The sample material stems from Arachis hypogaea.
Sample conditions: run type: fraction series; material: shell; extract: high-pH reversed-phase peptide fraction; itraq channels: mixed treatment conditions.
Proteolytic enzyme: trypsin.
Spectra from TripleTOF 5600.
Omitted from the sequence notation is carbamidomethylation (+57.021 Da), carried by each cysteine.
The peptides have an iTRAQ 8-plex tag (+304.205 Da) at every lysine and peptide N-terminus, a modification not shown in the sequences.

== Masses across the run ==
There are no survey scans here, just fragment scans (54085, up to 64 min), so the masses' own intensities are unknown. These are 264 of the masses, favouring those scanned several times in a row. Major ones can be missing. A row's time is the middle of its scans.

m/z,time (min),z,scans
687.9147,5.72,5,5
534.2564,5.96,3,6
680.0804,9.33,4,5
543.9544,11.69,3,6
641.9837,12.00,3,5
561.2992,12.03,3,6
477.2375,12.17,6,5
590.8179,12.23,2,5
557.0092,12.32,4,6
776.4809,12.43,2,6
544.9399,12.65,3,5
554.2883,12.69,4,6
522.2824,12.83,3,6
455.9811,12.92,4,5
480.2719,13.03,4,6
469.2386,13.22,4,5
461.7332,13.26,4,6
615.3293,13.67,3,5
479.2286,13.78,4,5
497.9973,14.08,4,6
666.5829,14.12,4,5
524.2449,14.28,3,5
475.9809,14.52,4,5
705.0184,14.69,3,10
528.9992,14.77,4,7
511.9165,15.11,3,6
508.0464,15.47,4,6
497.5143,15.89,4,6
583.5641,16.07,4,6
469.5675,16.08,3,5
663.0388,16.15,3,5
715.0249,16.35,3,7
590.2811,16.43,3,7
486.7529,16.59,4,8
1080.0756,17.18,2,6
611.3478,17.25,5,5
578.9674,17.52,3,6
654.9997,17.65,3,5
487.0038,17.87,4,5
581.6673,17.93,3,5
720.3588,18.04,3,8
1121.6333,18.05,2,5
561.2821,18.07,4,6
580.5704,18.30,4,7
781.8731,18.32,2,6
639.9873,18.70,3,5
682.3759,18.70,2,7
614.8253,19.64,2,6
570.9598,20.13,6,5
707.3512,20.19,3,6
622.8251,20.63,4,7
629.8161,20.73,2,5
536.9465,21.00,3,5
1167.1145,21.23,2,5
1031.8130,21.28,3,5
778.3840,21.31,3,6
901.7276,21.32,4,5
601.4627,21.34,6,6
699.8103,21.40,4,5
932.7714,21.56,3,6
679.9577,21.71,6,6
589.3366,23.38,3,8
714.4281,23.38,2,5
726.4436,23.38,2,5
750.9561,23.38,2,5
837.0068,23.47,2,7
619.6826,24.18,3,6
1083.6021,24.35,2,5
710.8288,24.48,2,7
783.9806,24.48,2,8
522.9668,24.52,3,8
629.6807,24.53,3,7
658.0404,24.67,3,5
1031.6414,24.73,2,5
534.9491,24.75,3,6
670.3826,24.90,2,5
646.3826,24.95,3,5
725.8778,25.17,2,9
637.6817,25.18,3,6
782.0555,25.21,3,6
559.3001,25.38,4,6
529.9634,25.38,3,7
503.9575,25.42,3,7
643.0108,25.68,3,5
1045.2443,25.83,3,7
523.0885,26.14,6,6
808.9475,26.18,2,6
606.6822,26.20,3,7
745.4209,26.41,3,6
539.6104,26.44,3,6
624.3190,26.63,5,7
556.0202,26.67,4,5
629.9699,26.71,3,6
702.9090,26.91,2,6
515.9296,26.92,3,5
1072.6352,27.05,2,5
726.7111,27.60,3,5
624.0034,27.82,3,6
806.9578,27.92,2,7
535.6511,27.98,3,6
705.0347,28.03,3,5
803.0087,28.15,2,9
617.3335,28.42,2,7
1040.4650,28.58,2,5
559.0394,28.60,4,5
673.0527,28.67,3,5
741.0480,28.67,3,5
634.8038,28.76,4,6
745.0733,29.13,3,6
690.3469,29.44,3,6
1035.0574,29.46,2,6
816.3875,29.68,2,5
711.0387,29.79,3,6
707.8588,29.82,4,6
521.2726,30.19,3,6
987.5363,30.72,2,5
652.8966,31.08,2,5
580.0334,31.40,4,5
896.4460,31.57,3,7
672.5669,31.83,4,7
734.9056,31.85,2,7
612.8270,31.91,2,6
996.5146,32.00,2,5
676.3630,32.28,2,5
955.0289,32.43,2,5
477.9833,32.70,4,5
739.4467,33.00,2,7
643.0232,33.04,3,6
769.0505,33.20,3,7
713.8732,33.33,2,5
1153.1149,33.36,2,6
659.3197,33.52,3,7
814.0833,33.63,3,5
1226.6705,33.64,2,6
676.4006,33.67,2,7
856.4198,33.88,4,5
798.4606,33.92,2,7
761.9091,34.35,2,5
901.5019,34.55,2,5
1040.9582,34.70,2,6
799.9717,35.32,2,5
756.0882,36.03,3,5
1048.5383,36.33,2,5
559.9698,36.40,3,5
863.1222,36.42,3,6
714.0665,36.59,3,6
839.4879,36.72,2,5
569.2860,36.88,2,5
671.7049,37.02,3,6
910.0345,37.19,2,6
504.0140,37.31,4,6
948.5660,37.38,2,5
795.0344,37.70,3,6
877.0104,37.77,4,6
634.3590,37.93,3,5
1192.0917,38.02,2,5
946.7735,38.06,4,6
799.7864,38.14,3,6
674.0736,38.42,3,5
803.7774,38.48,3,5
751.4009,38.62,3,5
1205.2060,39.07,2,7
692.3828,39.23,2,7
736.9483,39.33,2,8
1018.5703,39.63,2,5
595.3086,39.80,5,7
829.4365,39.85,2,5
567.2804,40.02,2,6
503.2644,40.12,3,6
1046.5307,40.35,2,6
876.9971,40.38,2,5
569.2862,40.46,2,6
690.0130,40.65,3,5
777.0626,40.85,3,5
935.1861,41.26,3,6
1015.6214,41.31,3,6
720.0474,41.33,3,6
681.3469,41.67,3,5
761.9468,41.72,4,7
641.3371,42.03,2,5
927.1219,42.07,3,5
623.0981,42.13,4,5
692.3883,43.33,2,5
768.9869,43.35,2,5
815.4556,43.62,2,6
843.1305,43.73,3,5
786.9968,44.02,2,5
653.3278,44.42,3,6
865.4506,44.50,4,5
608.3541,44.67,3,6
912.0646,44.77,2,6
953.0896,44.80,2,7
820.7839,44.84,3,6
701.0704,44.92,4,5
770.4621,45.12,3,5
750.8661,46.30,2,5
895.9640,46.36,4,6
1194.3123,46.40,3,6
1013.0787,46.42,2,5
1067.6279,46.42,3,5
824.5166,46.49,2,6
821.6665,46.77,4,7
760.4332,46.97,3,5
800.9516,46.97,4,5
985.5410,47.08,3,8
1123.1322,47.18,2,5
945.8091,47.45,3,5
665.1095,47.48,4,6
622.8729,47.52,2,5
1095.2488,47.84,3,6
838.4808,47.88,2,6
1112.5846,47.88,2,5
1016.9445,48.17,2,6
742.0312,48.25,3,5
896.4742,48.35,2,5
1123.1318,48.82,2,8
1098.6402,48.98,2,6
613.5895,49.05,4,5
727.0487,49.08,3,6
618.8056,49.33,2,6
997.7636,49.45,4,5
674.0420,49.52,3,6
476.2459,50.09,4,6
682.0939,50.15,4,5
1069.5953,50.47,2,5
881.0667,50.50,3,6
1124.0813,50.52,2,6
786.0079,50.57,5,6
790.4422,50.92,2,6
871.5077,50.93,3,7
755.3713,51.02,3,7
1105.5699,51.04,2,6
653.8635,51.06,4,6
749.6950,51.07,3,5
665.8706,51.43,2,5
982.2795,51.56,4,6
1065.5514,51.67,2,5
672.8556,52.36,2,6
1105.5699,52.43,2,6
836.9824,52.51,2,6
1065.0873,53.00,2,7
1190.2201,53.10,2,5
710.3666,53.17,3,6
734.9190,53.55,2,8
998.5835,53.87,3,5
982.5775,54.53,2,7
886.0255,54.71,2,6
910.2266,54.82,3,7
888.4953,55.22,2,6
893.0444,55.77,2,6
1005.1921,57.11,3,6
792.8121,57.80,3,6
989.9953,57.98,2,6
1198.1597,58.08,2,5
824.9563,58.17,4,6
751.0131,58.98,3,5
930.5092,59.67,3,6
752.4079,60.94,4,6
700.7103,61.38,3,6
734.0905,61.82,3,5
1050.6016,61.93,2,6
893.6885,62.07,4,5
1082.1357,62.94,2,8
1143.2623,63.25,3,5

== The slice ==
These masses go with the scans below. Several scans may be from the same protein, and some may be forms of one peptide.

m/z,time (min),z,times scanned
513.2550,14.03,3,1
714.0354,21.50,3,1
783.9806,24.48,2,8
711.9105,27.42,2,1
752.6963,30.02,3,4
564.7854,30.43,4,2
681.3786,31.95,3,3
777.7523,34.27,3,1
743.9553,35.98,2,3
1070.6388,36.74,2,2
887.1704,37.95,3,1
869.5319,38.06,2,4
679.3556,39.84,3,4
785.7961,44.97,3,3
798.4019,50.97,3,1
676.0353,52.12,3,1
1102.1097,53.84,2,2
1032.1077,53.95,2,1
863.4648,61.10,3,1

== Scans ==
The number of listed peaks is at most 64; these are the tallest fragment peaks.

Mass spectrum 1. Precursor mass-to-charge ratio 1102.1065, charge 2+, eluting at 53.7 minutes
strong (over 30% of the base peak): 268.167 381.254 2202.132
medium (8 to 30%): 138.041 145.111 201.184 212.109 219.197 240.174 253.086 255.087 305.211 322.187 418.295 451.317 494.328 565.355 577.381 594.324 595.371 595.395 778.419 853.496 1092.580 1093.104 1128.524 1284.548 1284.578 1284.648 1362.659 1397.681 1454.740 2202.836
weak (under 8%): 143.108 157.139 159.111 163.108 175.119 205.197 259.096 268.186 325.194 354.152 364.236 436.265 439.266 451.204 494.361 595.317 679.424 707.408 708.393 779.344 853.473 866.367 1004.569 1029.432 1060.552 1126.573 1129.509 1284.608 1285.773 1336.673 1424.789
Best match: MSAIAFNSVLDALNK picked at isotope +1 - less likely; or MSAIAFN[Deamidated]SVLDALNK - less likely
Deamidation and a 13C precursor both add about 1 Da.
From: Pentatricopeptide repeat-containing protein (Ahy_A08g038007, A0A445BSL7), if the peptide is right
Peak annotations for the leading candidate:
| m/z | ion |
|---|---|
| 451.317 | y(1) |
| 565.355 | y(2) |
| 1424.789 | y(10) |
| 594.324 | b(3) |
| 707.408 | b(4) |
| 1126.573 | b(8) |
| 1093.104 | precursor-NH3++ |
| 305.211 | whole tag |

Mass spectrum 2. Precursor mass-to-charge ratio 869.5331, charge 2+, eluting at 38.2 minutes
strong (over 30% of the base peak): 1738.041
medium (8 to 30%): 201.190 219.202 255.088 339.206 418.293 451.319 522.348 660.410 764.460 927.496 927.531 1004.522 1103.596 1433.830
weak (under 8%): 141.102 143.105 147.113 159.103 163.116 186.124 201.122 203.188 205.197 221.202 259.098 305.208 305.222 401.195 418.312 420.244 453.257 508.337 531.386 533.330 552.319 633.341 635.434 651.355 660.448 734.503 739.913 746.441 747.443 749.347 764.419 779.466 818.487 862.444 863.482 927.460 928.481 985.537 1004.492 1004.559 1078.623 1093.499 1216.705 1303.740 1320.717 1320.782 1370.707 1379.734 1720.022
Best match: LLESAADVIAK - almost certain
From: AP-4 complex subunit epsilon (Ahy_Scaffold1g107287, A0A444WV44)
Peak annotations:
| m/z | ion |
|---|---|
| 451.319 | y(1) |
| 522.348 | y(2) |
| 635.434 | y(3) |
| 734.503 | y(4) |
| 1078.623 | y(8) |
| 1320.782 | y(10) |
| 418.293 | b(1) |
| 531.386 | b(2) |
| 660.410 | b(3) |
| 747.443 | b(4) |
| 818.487 | b(5) |
| 1004.559 | b(7) |
| 1103.596 | b(8) |
| 1216.705 | b(9) |
| 1303.740 | y(10)-NH3 |
| 1738.041 | precursor |
| 305.208 | whole tag |

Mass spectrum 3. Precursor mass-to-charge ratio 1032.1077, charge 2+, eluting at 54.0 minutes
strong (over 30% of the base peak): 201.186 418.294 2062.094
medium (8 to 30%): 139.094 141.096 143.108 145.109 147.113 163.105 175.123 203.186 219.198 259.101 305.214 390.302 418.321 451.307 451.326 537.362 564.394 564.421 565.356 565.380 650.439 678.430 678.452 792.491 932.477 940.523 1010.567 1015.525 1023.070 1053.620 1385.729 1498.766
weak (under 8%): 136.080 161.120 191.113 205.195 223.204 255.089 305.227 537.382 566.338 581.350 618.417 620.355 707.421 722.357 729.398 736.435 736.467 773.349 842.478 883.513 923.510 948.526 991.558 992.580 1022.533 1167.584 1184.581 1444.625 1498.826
Best match: LFLGGMSLGFGDLK - almost certain
From: VWFA domain-containing protein (Ahy_A09g045416, A0A445BMA2)
Peak annotations:
| m/z | ion |
|---|---|
| 451.326 | y(1) |
| 564.394 | y(2) |
| 883.513 | y(5) |
| 940.523 | y(6) |
| 1053.620 | y(7) |
| 1385.729 | y(11) |
| 1498.826 | y(12) |
| 418.294 | b(1) |
| 565.356 | b(2) |
| 678.452 | b(3) |
| 792.491 | b(5) |
| 1010.567 | b(7) |
| 923.510 | y(6)-NH3 |
| 390.302 | a(1) |
| 537.362 | a(2) |
| 1023.070 | precursor-H2O++ |

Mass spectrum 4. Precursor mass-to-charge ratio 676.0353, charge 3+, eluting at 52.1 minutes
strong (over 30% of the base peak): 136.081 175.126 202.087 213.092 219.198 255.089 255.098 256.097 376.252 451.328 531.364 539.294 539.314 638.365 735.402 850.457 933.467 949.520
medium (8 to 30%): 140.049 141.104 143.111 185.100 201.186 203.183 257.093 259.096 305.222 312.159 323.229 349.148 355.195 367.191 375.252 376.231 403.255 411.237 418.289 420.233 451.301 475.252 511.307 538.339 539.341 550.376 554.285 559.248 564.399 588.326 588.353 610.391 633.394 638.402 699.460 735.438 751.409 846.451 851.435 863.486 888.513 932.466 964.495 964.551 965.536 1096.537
Best match: AYVPDVLTQFSNVIR - almost certain
From: GDSL esterase/lipase (Ahy_A03g010634, A0A445DN02)
Peak annotations:
| m/z | ion |
|---|---|
| 588.353 | y(5) |
| 735.402 | y(6) |
| 863.486 | y(7) |
| 376.252 | b(1) |
| 539.314 | b(2) |
| 735.438 | b(4) |
| 850.457 | b(5) |
| 949.520 | b(6) |
| 846.451 | y(7)-NH3 |
| 610.391 | a(3) |

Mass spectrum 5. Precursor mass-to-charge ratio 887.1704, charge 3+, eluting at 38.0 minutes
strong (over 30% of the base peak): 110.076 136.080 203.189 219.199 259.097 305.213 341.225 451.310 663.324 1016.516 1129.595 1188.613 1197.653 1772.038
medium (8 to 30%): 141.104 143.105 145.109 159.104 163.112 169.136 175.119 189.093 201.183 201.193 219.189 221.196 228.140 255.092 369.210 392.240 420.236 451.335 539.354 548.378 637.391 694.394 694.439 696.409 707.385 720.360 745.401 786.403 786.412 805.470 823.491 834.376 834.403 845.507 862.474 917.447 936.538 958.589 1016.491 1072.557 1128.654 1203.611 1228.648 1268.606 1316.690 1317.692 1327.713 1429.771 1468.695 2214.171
Best match: DQDGNVTGLIGVLHLEGSVK - highly likely
From: glutamate--tRNA ligase (Ahy_A09g045063, A0A445BLF5)
Peak annotations:
| m/z | ion |
|---|---|
| 451.310 | y(1) |
| 694.439 | y(4) |
| 823.491 | y(5) |
| 420.236 | b(1) |
| 663.324 | b(3) |
| 720.360 | b(4) |
| 834.376 | b(5) |
| 1317.692 | b(10) |
| 862.474 | b(14)++ |
| 805.470 | y(5)-H2O |
| 1016.491 | b(7)-H2O |
| 392.240 | a(1) |
| 305.213 | whole tag |

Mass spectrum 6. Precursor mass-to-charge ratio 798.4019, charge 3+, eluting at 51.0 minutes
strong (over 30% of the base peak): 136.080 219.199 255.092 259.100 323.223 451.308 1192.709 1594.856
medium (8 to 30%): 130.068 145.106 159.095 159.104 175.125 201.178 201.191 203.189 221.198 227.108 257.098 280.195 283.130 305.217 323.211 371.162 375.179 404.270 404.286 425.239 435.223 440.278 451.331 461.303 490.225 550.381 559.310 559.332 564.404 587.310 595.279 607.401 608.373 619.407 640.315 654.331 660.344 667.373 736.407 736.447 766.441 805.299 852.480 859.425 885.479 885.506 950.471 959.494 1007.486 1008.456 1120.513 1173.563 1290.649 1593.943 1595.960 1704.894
Best match: no reliable match

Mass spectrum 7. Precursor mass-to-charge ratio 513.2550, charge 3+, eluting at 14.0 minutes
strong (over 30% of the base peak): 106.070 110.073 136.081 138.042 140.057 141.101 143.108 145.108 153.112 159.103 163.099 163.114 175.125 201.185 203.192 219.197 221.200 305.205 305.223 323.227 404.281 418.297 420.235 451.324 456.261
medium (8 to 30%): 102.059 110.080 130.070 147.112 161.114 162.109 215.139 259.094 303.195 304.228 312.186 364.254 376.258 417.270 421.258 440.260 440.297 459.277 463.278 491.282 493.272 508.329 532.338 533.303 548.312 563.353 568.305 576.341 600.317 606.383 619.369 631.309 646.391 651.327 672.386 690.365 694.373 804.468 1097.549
Best match: no peptide assigned

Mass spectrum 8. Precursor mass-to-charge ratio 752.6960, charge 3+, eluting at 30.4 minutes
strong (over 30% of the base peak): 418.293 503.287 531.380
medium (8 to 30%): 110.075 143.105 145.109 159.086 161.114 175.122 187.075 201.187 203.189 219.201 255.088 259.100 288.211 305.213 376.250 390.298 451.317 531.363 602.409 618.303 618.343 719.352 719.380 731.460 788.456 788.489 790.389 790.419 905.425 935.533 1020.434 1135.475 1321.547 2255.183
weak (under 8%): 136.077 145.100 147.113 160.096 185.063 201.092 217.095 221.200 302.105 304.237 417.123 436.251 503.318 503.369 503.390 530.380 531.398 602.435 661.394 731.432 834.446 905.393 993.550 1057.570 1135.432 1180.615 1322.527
Best match: LIAEGFGEDDDATDSQLR - almost certain
From: AP-4 complex subunit epsilon (Ahy_Scaffold1g107287, A0A444WV44)
Peak annotations:
| m/z | ion |
|---|---|
| 175.122 | y(1) |
| 503.287 | y(4) |
| 719.380 | y(6) |
| 790.419 | y(7) |
| 905.425 | y(8) |
| 1135.475 | y(10) |
| 1321.547 | y(12) |
| 418.293 | b(1) |
| 531.380 | b(2) |
| 602.409 | b(3) |
| 731.460 | b(4) |
| 788.489 | b(5) |
| 935.533 | b(6) |
| 390.298 | a(1) |
| 503.390 | a(2) |
| 417.123 | internal GEDD |
| 305.213 | whole tag |

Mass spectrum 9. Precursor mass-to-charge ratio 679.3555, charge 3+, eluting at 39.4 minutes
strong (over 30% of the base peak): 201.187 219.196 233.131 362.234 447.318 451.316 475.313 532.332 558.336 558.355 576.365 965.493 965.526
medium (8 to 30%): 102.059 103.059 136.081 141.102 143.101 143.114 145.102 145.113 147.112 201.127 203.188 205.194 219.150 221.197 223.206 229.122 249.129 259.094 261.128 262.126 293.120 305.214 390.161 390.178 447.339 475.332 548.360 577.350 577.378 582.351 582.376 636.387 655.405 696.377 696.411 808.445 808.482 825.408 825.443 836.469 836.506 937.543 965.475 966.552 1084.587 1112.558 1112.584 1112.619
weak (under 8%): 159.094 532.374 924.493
Best match: unknown

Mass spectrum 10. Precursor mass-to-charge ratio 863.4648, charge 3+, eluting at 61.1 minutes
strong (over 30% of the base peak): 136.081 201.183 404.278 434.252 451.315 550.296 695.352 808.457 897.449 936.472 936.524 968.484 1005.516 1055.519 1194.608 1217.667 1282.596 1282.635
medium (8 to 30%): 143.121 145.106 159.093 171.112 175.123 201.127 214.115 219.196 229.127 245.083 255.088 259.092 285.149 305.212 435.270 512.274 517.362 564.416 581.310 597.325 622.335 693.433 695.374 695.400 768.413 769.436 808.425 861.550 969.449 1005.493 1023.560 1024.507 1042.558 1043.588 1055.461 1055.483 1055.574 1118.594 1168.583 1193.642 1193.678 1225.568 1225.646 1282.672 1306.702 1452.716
Best match: EFNLQSLGIGGLSAEFADIFR - almost certain
From: Vesicle-fusing ATPase (Ahy_B03g063224, A0A444ZWR3)
Peak annotations:
| m/z | ion |
|---|---|
| 435.270 | y(3) |
| 550.296 | y(4) |
| 768.413 | y(6) |
| 897.449 | y(7) |
| 968.484 | y(8) |
| 1055.519 | y(9) |
| 1168.583 | y(10) |
| 1282.635 | y(12) |
| 434.252 | b(1) |
| 695.374 | b(3) |
| 808.457 | b(4) |
| 936.524 | b(5) |
| 1023.560 | b(6) |
| 1193.642 | b(8) |
| 1005.516 | b(6)-H2O |
| 1118.594 | b(7)-H2O |
| 305.212 | whole tag |

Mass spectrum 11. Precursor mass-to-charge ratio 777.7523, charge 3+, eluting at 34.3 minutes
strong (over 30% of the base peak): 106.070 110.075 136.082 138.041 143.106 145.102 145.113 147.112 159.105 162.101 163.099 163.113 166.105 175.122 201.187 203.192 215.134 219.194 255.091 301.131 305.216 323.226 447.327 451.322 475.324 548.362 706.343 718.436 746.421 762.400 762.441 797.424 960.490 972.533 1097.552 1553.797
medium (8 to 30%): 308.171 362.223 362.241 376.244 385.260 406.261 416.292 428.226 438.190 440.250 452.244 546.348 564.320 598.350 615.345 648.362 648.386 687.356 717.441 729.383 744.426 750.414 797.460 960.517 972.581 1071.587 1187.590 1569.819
Best match: GLATDPLVYHYLMLGHAR - almost certain
From: Pentatricopeptide repeat-containing protein (Ahy_A08g038007, A0A445BSL7)
Peak annotations:
| m/z | ion |
|---|---|
| 175.122 | y(1) |
| 440.250 | y(4) |
| 797.460 | y(7) |
| 960.517 | y(8) |
| 1097.552 | y(9) |
| 1569.819 | y(13) |
| 362.241 | b(1) |
| 475.324 | b(2) |
| 546.348 | b(3) |
| 762.441 | b(5) |
| 972.581 | b(7) |
| 744.426 | b(5)-H2O |
| 447.327 | a(2) |
| 110.075 | H immonium |
| 305.216 | whole tag |

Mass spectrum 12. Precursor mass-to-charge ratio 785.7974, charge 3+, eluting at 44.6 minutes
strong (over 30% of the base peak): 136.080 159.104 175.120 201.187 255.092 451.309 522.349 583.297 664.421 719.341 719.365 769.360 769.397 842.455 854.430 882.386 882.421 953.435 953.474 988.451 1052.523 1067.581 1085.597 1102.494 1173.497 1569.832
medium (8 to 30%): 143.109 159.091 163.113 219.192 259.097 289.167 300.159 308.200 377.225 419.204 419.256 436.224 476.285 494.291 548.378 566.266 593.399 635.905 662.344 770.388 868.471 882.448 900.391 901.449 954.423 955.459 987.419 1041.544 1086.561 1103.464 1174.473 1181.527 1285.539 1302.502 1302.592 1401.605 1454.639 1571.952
Best match: TFAFAAATPPLSVIAAAK - highly likely
From: glutamate--tRNA ligase (Ahy_A09g045063, A0A445BLF5)
Peak annotations:
| m/z | ion |
|---|---|
| 451.309 | y(1) |
| 522.349 | y(2) |
| 593.399 | y(3) |
| 664.421 | y(4) |
| 635.905 | y(10)++ |
| 842.455 | b(5) |
| 1085.597 | b(8) |
| 1067.581 | b(8)-H2O |
Probably mixed in: NQDGYAVEADSMWFFNR, charge 3, m/z 785.36; its peaks: y(3) 436.224, y(4) 583.297, b(5) 882.421, b(7) 1052.523

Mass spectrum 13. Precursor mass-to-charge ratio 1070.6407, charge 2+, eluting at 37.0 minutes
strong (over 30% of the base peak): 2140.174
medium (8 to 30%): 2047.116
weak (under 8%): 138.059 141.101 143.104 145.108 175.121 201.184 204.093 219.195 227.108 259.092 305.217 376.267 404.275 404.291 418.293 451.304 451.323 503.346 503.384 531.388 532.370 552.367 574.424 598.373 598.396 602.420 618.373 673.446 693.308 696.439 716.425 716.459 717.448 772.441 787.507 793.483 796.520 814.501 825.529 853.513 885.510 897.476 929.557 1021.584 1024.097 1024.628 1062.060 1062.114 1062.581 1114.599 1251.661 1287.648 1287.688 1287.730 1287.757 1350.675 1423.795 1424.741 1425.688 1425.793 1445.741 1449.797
Best match: ALEVPLVNDLGYTK - more likely than not
From: Transcriptional corepressor SEUSS (Ahy_A08g038130, A0A445BSY5), if the peptide is right
Peak annotations:
| m/z | ion |
|---|---|
| 451.323 | y(1) |
| 552.367 | y(2) |
| 772.441 | y(4) |
| 1114.599 | y(7) |
| 1423.795 | y(10) |
| 618.373 | b(3) |
| 717.448 | b(4) |
| 814.501 | b(5) |
| 1062.114 | precursor-NH3++ |

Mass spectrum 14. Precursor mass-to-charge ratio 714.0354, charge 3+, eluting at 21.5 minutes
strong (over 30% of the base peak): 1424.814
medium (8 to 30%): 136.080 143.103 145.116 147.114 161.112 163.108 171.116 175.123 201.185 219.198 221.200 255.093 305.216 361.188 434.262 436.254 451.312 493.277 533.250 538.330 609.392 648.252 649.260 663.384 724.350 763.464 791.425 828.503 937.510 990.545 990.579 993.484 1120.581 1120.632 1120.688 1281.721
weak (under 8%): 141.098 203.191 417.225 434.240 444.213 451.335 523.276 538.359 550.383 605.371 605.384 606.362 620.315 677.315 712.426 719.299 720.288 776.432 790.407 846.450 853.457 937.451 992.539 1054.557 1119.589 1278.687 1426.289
Best match: GEEGIFFGGSDEASK picked at isotope +2 - more likely than not
From: AIG1-type G domain-containing protein (Ahy_B03g063372, A0A444ZX02), if the peptide is right
Peak annotations:
| m/z | ion |
|---|---|
| 451.312 | y(1) |
| 538.359 | y(2) |
| 609.392 | y(3) |
| 853.457 | y(5) |
| 620.315 | b(3) |
| 937.510 | b(6) |
| 305.216 | whole tag |

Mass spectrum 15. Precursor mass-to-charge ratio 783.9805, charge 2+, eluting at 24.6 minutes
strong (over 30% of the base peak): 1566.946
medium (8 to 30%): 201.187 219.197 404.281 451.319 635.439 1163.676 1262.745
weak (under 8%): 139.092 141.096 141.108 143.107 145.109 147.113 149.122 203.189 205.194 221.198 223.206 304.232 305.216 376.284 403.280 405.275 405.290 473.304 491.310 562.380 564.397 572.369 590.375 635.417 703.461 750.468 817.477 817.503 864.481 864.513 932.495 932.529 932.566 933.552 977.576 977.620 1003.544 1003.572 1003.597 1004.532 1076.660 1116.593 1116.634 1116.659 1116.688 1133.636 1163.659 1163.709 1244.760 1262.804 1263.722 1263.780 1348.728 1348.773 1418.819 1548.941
Best match: VSVLNDALK - almost certain
From: 30S ribosomal protein S8, chloroplastic (Ahy_B09g100076, A0A444XVM3)
Peak annotations:
| m/z | ion |
|---|---|
| 451.319 | y(1) |
| 564.397 | y(2) |
| 635.439 | y(3) |
| 750.468 | y(4) |
| 864.513 | y(5) |
| 977.576 | y(6) |
| 1076.660 | y(7) |
| 1163.709 | y(8) |
| 404.281 | b(1) |
| 491.310 | b(2) |
| 590.375 | b(3) |
| 703.461 | b(4) |
| 817.503 | b(5) |
| 932.529 | b(6) |
| 1003.572 | b(7) |
| 1116.659 | b(8) |
| 473.304 | b(2)-H2O |
| 572.369 | b(3)-H2O |
| 376.284 | a(1) |
| 562.380 | a(3) |

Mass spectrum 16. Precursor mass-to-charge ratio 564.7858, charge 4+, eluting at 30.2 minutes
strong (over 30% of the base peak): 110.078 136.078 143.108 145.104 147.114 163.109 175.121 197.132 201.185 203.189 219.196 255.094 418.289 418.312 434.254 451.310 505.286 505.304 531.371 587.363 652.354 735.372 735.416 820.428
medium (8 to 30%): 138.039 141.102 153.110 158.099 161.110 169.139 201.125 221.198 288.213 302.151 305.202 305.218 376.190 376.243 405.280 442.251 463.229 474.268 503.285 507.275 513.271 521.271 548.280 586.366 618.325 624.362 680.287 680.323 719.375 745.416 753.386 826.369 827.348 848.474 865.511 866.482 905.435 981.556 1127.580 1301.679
Same neutral mass as scan 8, at another charge and at about the same time. Shared peaks include scan 8's b(1), b(2), y(1), y(4), y(6) and y(8).
Best match: LIAEGFGEDDDATDSQLR - highly likely
From: AP-4 complex subunit epsilon (Ahy_Scaffold1g107287, A0A444WV44)
Peak annotations:
| m/z | ion |
|---|---|
| 175.121 | y(1) |
| 503.285 | y(4) |
| 618.325 | y(5) |
| 719.375 | y(6) |
| 905.435 | y(8) |
| 418.289 | b(1) |
| 531.371 | b(2) |

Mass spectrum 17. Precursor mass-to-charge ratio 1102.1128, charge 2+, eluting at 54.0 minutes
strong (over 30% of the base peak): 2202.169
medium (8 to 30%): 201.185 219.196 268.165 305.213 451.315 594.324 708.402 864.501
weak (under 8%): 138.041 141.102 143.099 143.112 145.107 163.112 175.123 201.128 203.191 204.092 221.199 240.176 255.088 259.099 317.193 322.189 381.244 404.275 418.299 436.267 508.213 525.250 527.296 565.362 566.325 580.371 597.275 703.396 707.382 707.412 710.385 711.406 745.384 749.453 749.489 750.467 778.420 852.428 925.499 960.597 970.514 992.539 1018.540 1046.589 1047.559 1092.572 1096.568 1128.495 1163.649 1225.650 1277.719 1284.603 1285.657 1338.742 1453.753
Best match: MSAIAFNSVLDALNK picked at isotope +1 - almost certain
From: Pentatricopeptide repeat-containing protein (Ahy_A08g038007, A0A445BSL7)
Peak annotations:
| m/z | ion |
|---|---|
| 451.315 | y(1) |
| 565.362 | y(2) |
| 749.489 | y(4) |
| 864.501 | y(5) |
| 1277.719 | y(9) |
| 594.324 | b(3) |
| 707.412 | b(4) |
| 925.499 | b(6) |
| 1225.650 | b(9) |
| 1338.742 | b(10) |
| 1453.753 | b(11) |
| 566.325 | a(3) |
| 305.213 | whole tag |

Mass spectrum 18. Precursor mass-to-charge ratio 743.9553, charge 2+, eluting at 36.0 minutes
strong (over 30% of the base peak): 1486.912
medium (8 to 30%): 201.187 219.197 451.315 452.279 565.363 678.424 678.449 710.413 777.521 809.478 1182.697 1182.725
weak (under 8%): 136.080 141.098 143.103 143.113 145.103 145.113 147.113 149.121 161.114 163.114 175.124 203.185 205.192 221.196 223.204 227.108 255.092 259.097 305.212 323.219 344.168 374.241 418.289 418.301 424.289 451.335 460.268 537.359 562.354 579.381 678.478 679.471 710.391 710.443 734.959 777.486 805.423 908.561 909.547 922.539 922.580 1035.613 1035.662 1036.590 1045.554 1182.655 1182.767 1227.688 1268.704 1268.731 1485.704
Best match: FLLVMQK - highly likely
From: 30S ribosomal protein S8, chloroplastic (Ahy_B09g100076, A0A444XVM3)
Peak annotations:
| m/z | ion |
|---|---|
| 451.315 | y(1) |
| 579.381 | y(2) |
| 710.413 | y(3) |
| 809.478 | y(4) |
| 922.580 | y(5) |
| 1035.662 | y(6) |
| 452.279 | b(1) |
| 565.363 | b(2) |
| 678.449 | b(3) |
| 777.521 | b(4) |
| 908.561 | b(5) |
| 562.354 | y(2)-NH3 |
| 424.289 | a(1) |
| 734.959 | precursor-H2O++ |
| 305.212 | whole tag |

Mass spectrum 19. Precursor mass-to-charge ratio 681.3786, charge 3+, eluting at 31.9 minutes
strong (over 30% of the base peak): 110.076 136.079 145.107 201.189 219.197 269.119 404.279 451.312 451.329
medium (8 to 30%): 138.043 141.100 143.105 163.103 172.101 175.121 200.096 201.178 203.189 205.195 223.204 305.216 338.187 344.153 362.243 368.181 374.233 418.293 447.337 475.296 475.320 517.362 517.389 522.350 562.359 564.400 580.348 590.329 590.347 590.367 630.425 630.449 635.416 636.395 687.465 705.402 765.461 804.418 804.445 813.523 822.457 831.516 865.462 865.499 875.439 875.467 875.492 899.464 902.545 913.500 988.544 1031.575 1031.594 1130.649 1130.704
Best match: VLLGSGAEVFENAK - almost certain
From: DUF1990 domain-containing protein (Ahy_B03g068833, A0A445AAX7)
Peak annotations:
| m/z | ion |
|---|---|
| 451.312 | y(1) |
| 522.350 | y(2) |
| 636.395 | y(3) |
| 404.279 | b(1) |
| 517.362 | b(2) |
| 630.449 | b(3) |
| 687.465 | b(4) |
| 831.516 | b(6) |
| 902.545 | b(7) |
| 1031.594 | b(8) |
| 1130.649 | b(9) |
| 813.523 | b(6)-H2O |

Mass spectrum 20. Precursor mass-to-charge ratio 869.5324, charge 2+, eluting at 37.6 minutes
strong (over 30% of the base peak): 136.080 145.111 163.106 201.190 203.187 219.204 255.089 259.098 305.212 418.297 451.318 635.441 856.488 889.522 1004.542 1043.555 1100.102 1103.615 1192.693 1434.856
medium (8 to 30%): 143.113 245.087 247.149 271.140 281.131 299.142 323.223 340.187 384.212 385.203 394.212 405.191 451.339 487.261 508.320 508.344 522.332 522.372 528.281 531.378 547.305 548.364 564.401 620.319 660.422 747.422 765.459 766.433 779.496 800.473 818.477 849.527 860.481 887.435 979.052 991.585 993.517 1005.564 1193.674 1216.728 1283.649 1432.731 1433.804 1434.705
The same precursor as scan 2. Recurring here: that scan's b(2), b(3), b(5), b(7), b(8), b(9), y(1) and y(3).
Best match: LLESAADVIAK - almost certain
From: AP-4 complex subunit epsilon (Ahy_Scaffold1g107287, A0A444WV44)
Peak annotations:
| m/z | ion |
|---|---|
| 451.318 | y(1) |
| 635.441 | y(3) |
| 849.527 | y(5) |
| 418.297 | b(1) |
| 531.378 | b(2) |
| 660.422 | b(3) |
| 818.477 | b(5) |
| 889.522 | b(6) |
| 1004.542 | b(7) |
| 1103.615 | b(8) |
| 1216.728 | b(9) |
| 800.473 | b(5)-H2O |
| 305.212 | whole tag |

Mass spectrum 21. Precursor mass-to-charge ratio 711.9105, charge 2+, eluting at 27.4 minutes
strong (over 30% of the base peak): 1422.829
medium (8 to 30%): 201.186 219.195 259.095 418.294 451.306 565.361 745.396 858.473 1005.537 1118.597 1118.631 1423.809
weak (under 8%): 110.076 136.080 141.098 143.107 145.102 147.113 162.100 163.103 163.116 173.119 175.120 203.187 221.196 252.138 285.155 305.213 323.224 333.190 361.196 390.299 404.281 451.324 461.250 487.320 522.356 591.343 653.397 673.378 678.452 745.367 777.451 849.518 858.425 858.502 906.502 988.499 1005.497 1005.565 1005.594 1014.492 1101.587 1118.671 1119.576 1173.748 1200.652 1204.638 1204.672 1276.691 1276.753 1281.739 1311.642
Best match: LFLGNLQASR - almost certain
From: GDP-mannose 4,6-dehydratase (Ahy_Scaffold1g106663, A0A444WR57)
Peak annotations:
| m/z | ion |
|---|---|
| 175.120 | y(1) |
| 333.190 | y(3) |
| 461.250 | y(4) |
| 745.396 | y(7) |
| 858.473 | y(8) |
| 1005.537 | y(9) |
| 418.294 | b(1) |
| 565.361 | b(2) |
| 678.452 | b(3) |
| 849.518 | b(5) |
| 390.299 | a(1) |
| 305.213 | whole tag |

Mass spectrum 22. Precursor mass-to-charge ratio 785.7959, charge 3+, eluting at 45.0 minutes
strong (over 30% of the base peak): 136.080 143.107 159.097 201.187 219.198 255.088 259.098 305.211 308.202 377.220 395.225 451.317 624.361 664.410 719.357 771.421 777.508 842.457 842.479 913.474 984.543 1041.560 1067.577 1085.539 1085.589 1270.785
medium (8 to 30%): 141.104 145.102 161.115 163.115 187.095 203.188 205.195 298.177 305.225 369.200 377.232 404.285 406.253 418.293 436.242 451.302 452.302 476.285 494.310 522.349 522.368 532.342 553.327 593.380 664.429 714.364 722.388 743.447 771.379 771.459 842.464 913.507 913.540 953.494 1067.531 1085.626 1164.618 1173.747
The same precursor as scan 12 and at about the same time. The peaks in common include scan 12's b(5), b(8), y(1), y(2) and y(4).
Best match: TFAFAAATPPLSVIAAAK - almost certain
From: glutamate--tRNA ligase (Ahy_A09g045063, A0A445BLF5)
Peak annotations:
| m/z | ion |
|---|---|
| 451.317 | y(1) |
| 522.349 | y(2) |
| 593.380 | y(3) |
| 664.429 | y(4) |
| 777.508 | y(5) |
| 1173.747 | y(9) |
| 1270.785 | y(10) |
| 406.253 | b(1) |
| 553.327 | b(2) |
| 624.361 | b(3) |
| 771.421 | b(4) |
| 842.464 | b(5) |
| 913.507 | b(6) |
| 984.543 | b(7) |
| 1085.589 | b(8) |
| 1067.577 | b(8)-H2O |
| 1164.618 | b(9)-H2O |
| 298.177 | internal PLS |
| 395.225 | internal PPLS |
| 305.211 | whole tag |

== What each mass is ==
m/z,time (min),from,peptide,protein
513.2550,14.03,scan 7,unknown,-
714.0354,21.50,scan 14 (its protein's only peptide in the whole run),GEEGIFFGGSDEASK picked at isotope +2 (uncertain),"AIG1-type G domain-containing protein (A0A444ZX02), if the peptide is right (rests on one peptide)"
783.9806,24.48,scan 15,VSVLNDALK,"30S ribosomal protein S8, chloroplastic (A0A444XVM3)"
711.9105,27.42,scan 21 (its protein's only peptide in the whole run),LFLGNLQASR,"GDP-mannose 4,6-dehydratase (A0A444WR57) (rests on one peptide)"
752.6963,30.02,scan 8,LIAEGFGEDDDATDSQLR,AP-4 complex subunit epsilon (A0A444WV44)
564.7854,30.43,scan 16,LIAEGFGEDDDATDSQLR,AP-4 complex subunit epsilon (A0A444WV44)
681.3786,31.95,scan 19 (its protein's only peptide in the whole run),VLLGSGAEVFENAK,DUF1990 domain-containing protein (A0A445AAX7) (rests on one peptide)
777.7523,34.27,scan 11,GLATDPLVYHYLMLGHAR,Pentatricopeptide repeat-containing protein (A0A445BSL7)
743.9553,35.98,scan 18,FLLVMQK,"30S ribosomal protein S8, chloroplastic (A0A444XVM3)"
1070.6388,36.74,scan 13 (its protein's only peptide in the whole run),ALEVPLVNDLGYTK (uncertain),"Transcriptional corepressor SEUSS (A0A445BSY5), if the peptide is right (rests on one peptide)"
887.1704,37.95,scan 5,DQDGNVTGLIGVLHLEGSVK,glutamate--tRNA ligase (A0A445BLF5)
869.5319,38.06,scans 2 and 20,LLESAADVIAK,AP-4 complex subunit epsilon (A0A444WV44)
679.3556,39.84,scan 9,unknown,-
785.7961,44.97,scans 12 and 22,TFAFAAATPPLSVIAAAK,glutamate--tRNA ligase (A0A445BLF5)
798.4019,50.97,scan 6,unknown,-
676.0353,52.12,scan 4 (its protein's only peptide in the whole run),AYVPDVLTQFSNVIR,GDSL esterase/lipase (A0A445DN02) (rests on one peptide)
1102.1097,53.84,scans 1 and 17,MSAIAFNSVLDALNK picked at isotope +1,Pentatricopeptide repeat-containing protein (A0A445BSL7)
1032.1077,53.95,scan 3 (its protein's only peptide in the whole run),LFLGGMSLGFGDLK,VWFA domain-containing protein (A0A445BMA2) (rests on one peptide)
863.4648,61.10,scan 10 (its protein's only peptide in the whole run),EFNLQSLGIGGLSAEFADIFR,Vesicle-fusing ATPase (A0A444ZWR3) (rests on one peptide)

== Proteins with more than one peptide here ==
- Scans 2, 8, 16 and 20: 2 peptides of AP-4 complex subunit epsilon (Ahy_Scaffold1g107287, A0A444WV44). These scans cover residues 322-332 and 462-479 of its 973 residues.
- Scans 5, 12 and 22: 2 peptides of glutamate--tRNA ligase (Ahy_A09g045063, A0A445BLF5). These scans cover residues 592-609 and 1191-1210 of its 1311 residues.
- Scans 11 and 17: 2 peptides of Pentatricopeptide repeat-containing protein (Ahy_A08g038007, A0A445BSL7). These scans cover residues 237-254 and 314-328 of its 635 residues. Scan 1 may belong here too.
- Scans 15 and 18: 2 peptides of 30S ribosomal protein S8, chloroplastic (Ahy_B09g100076, A0A444XVM3). These scans cover residues 65-73 and 98-104 of its 191 residues.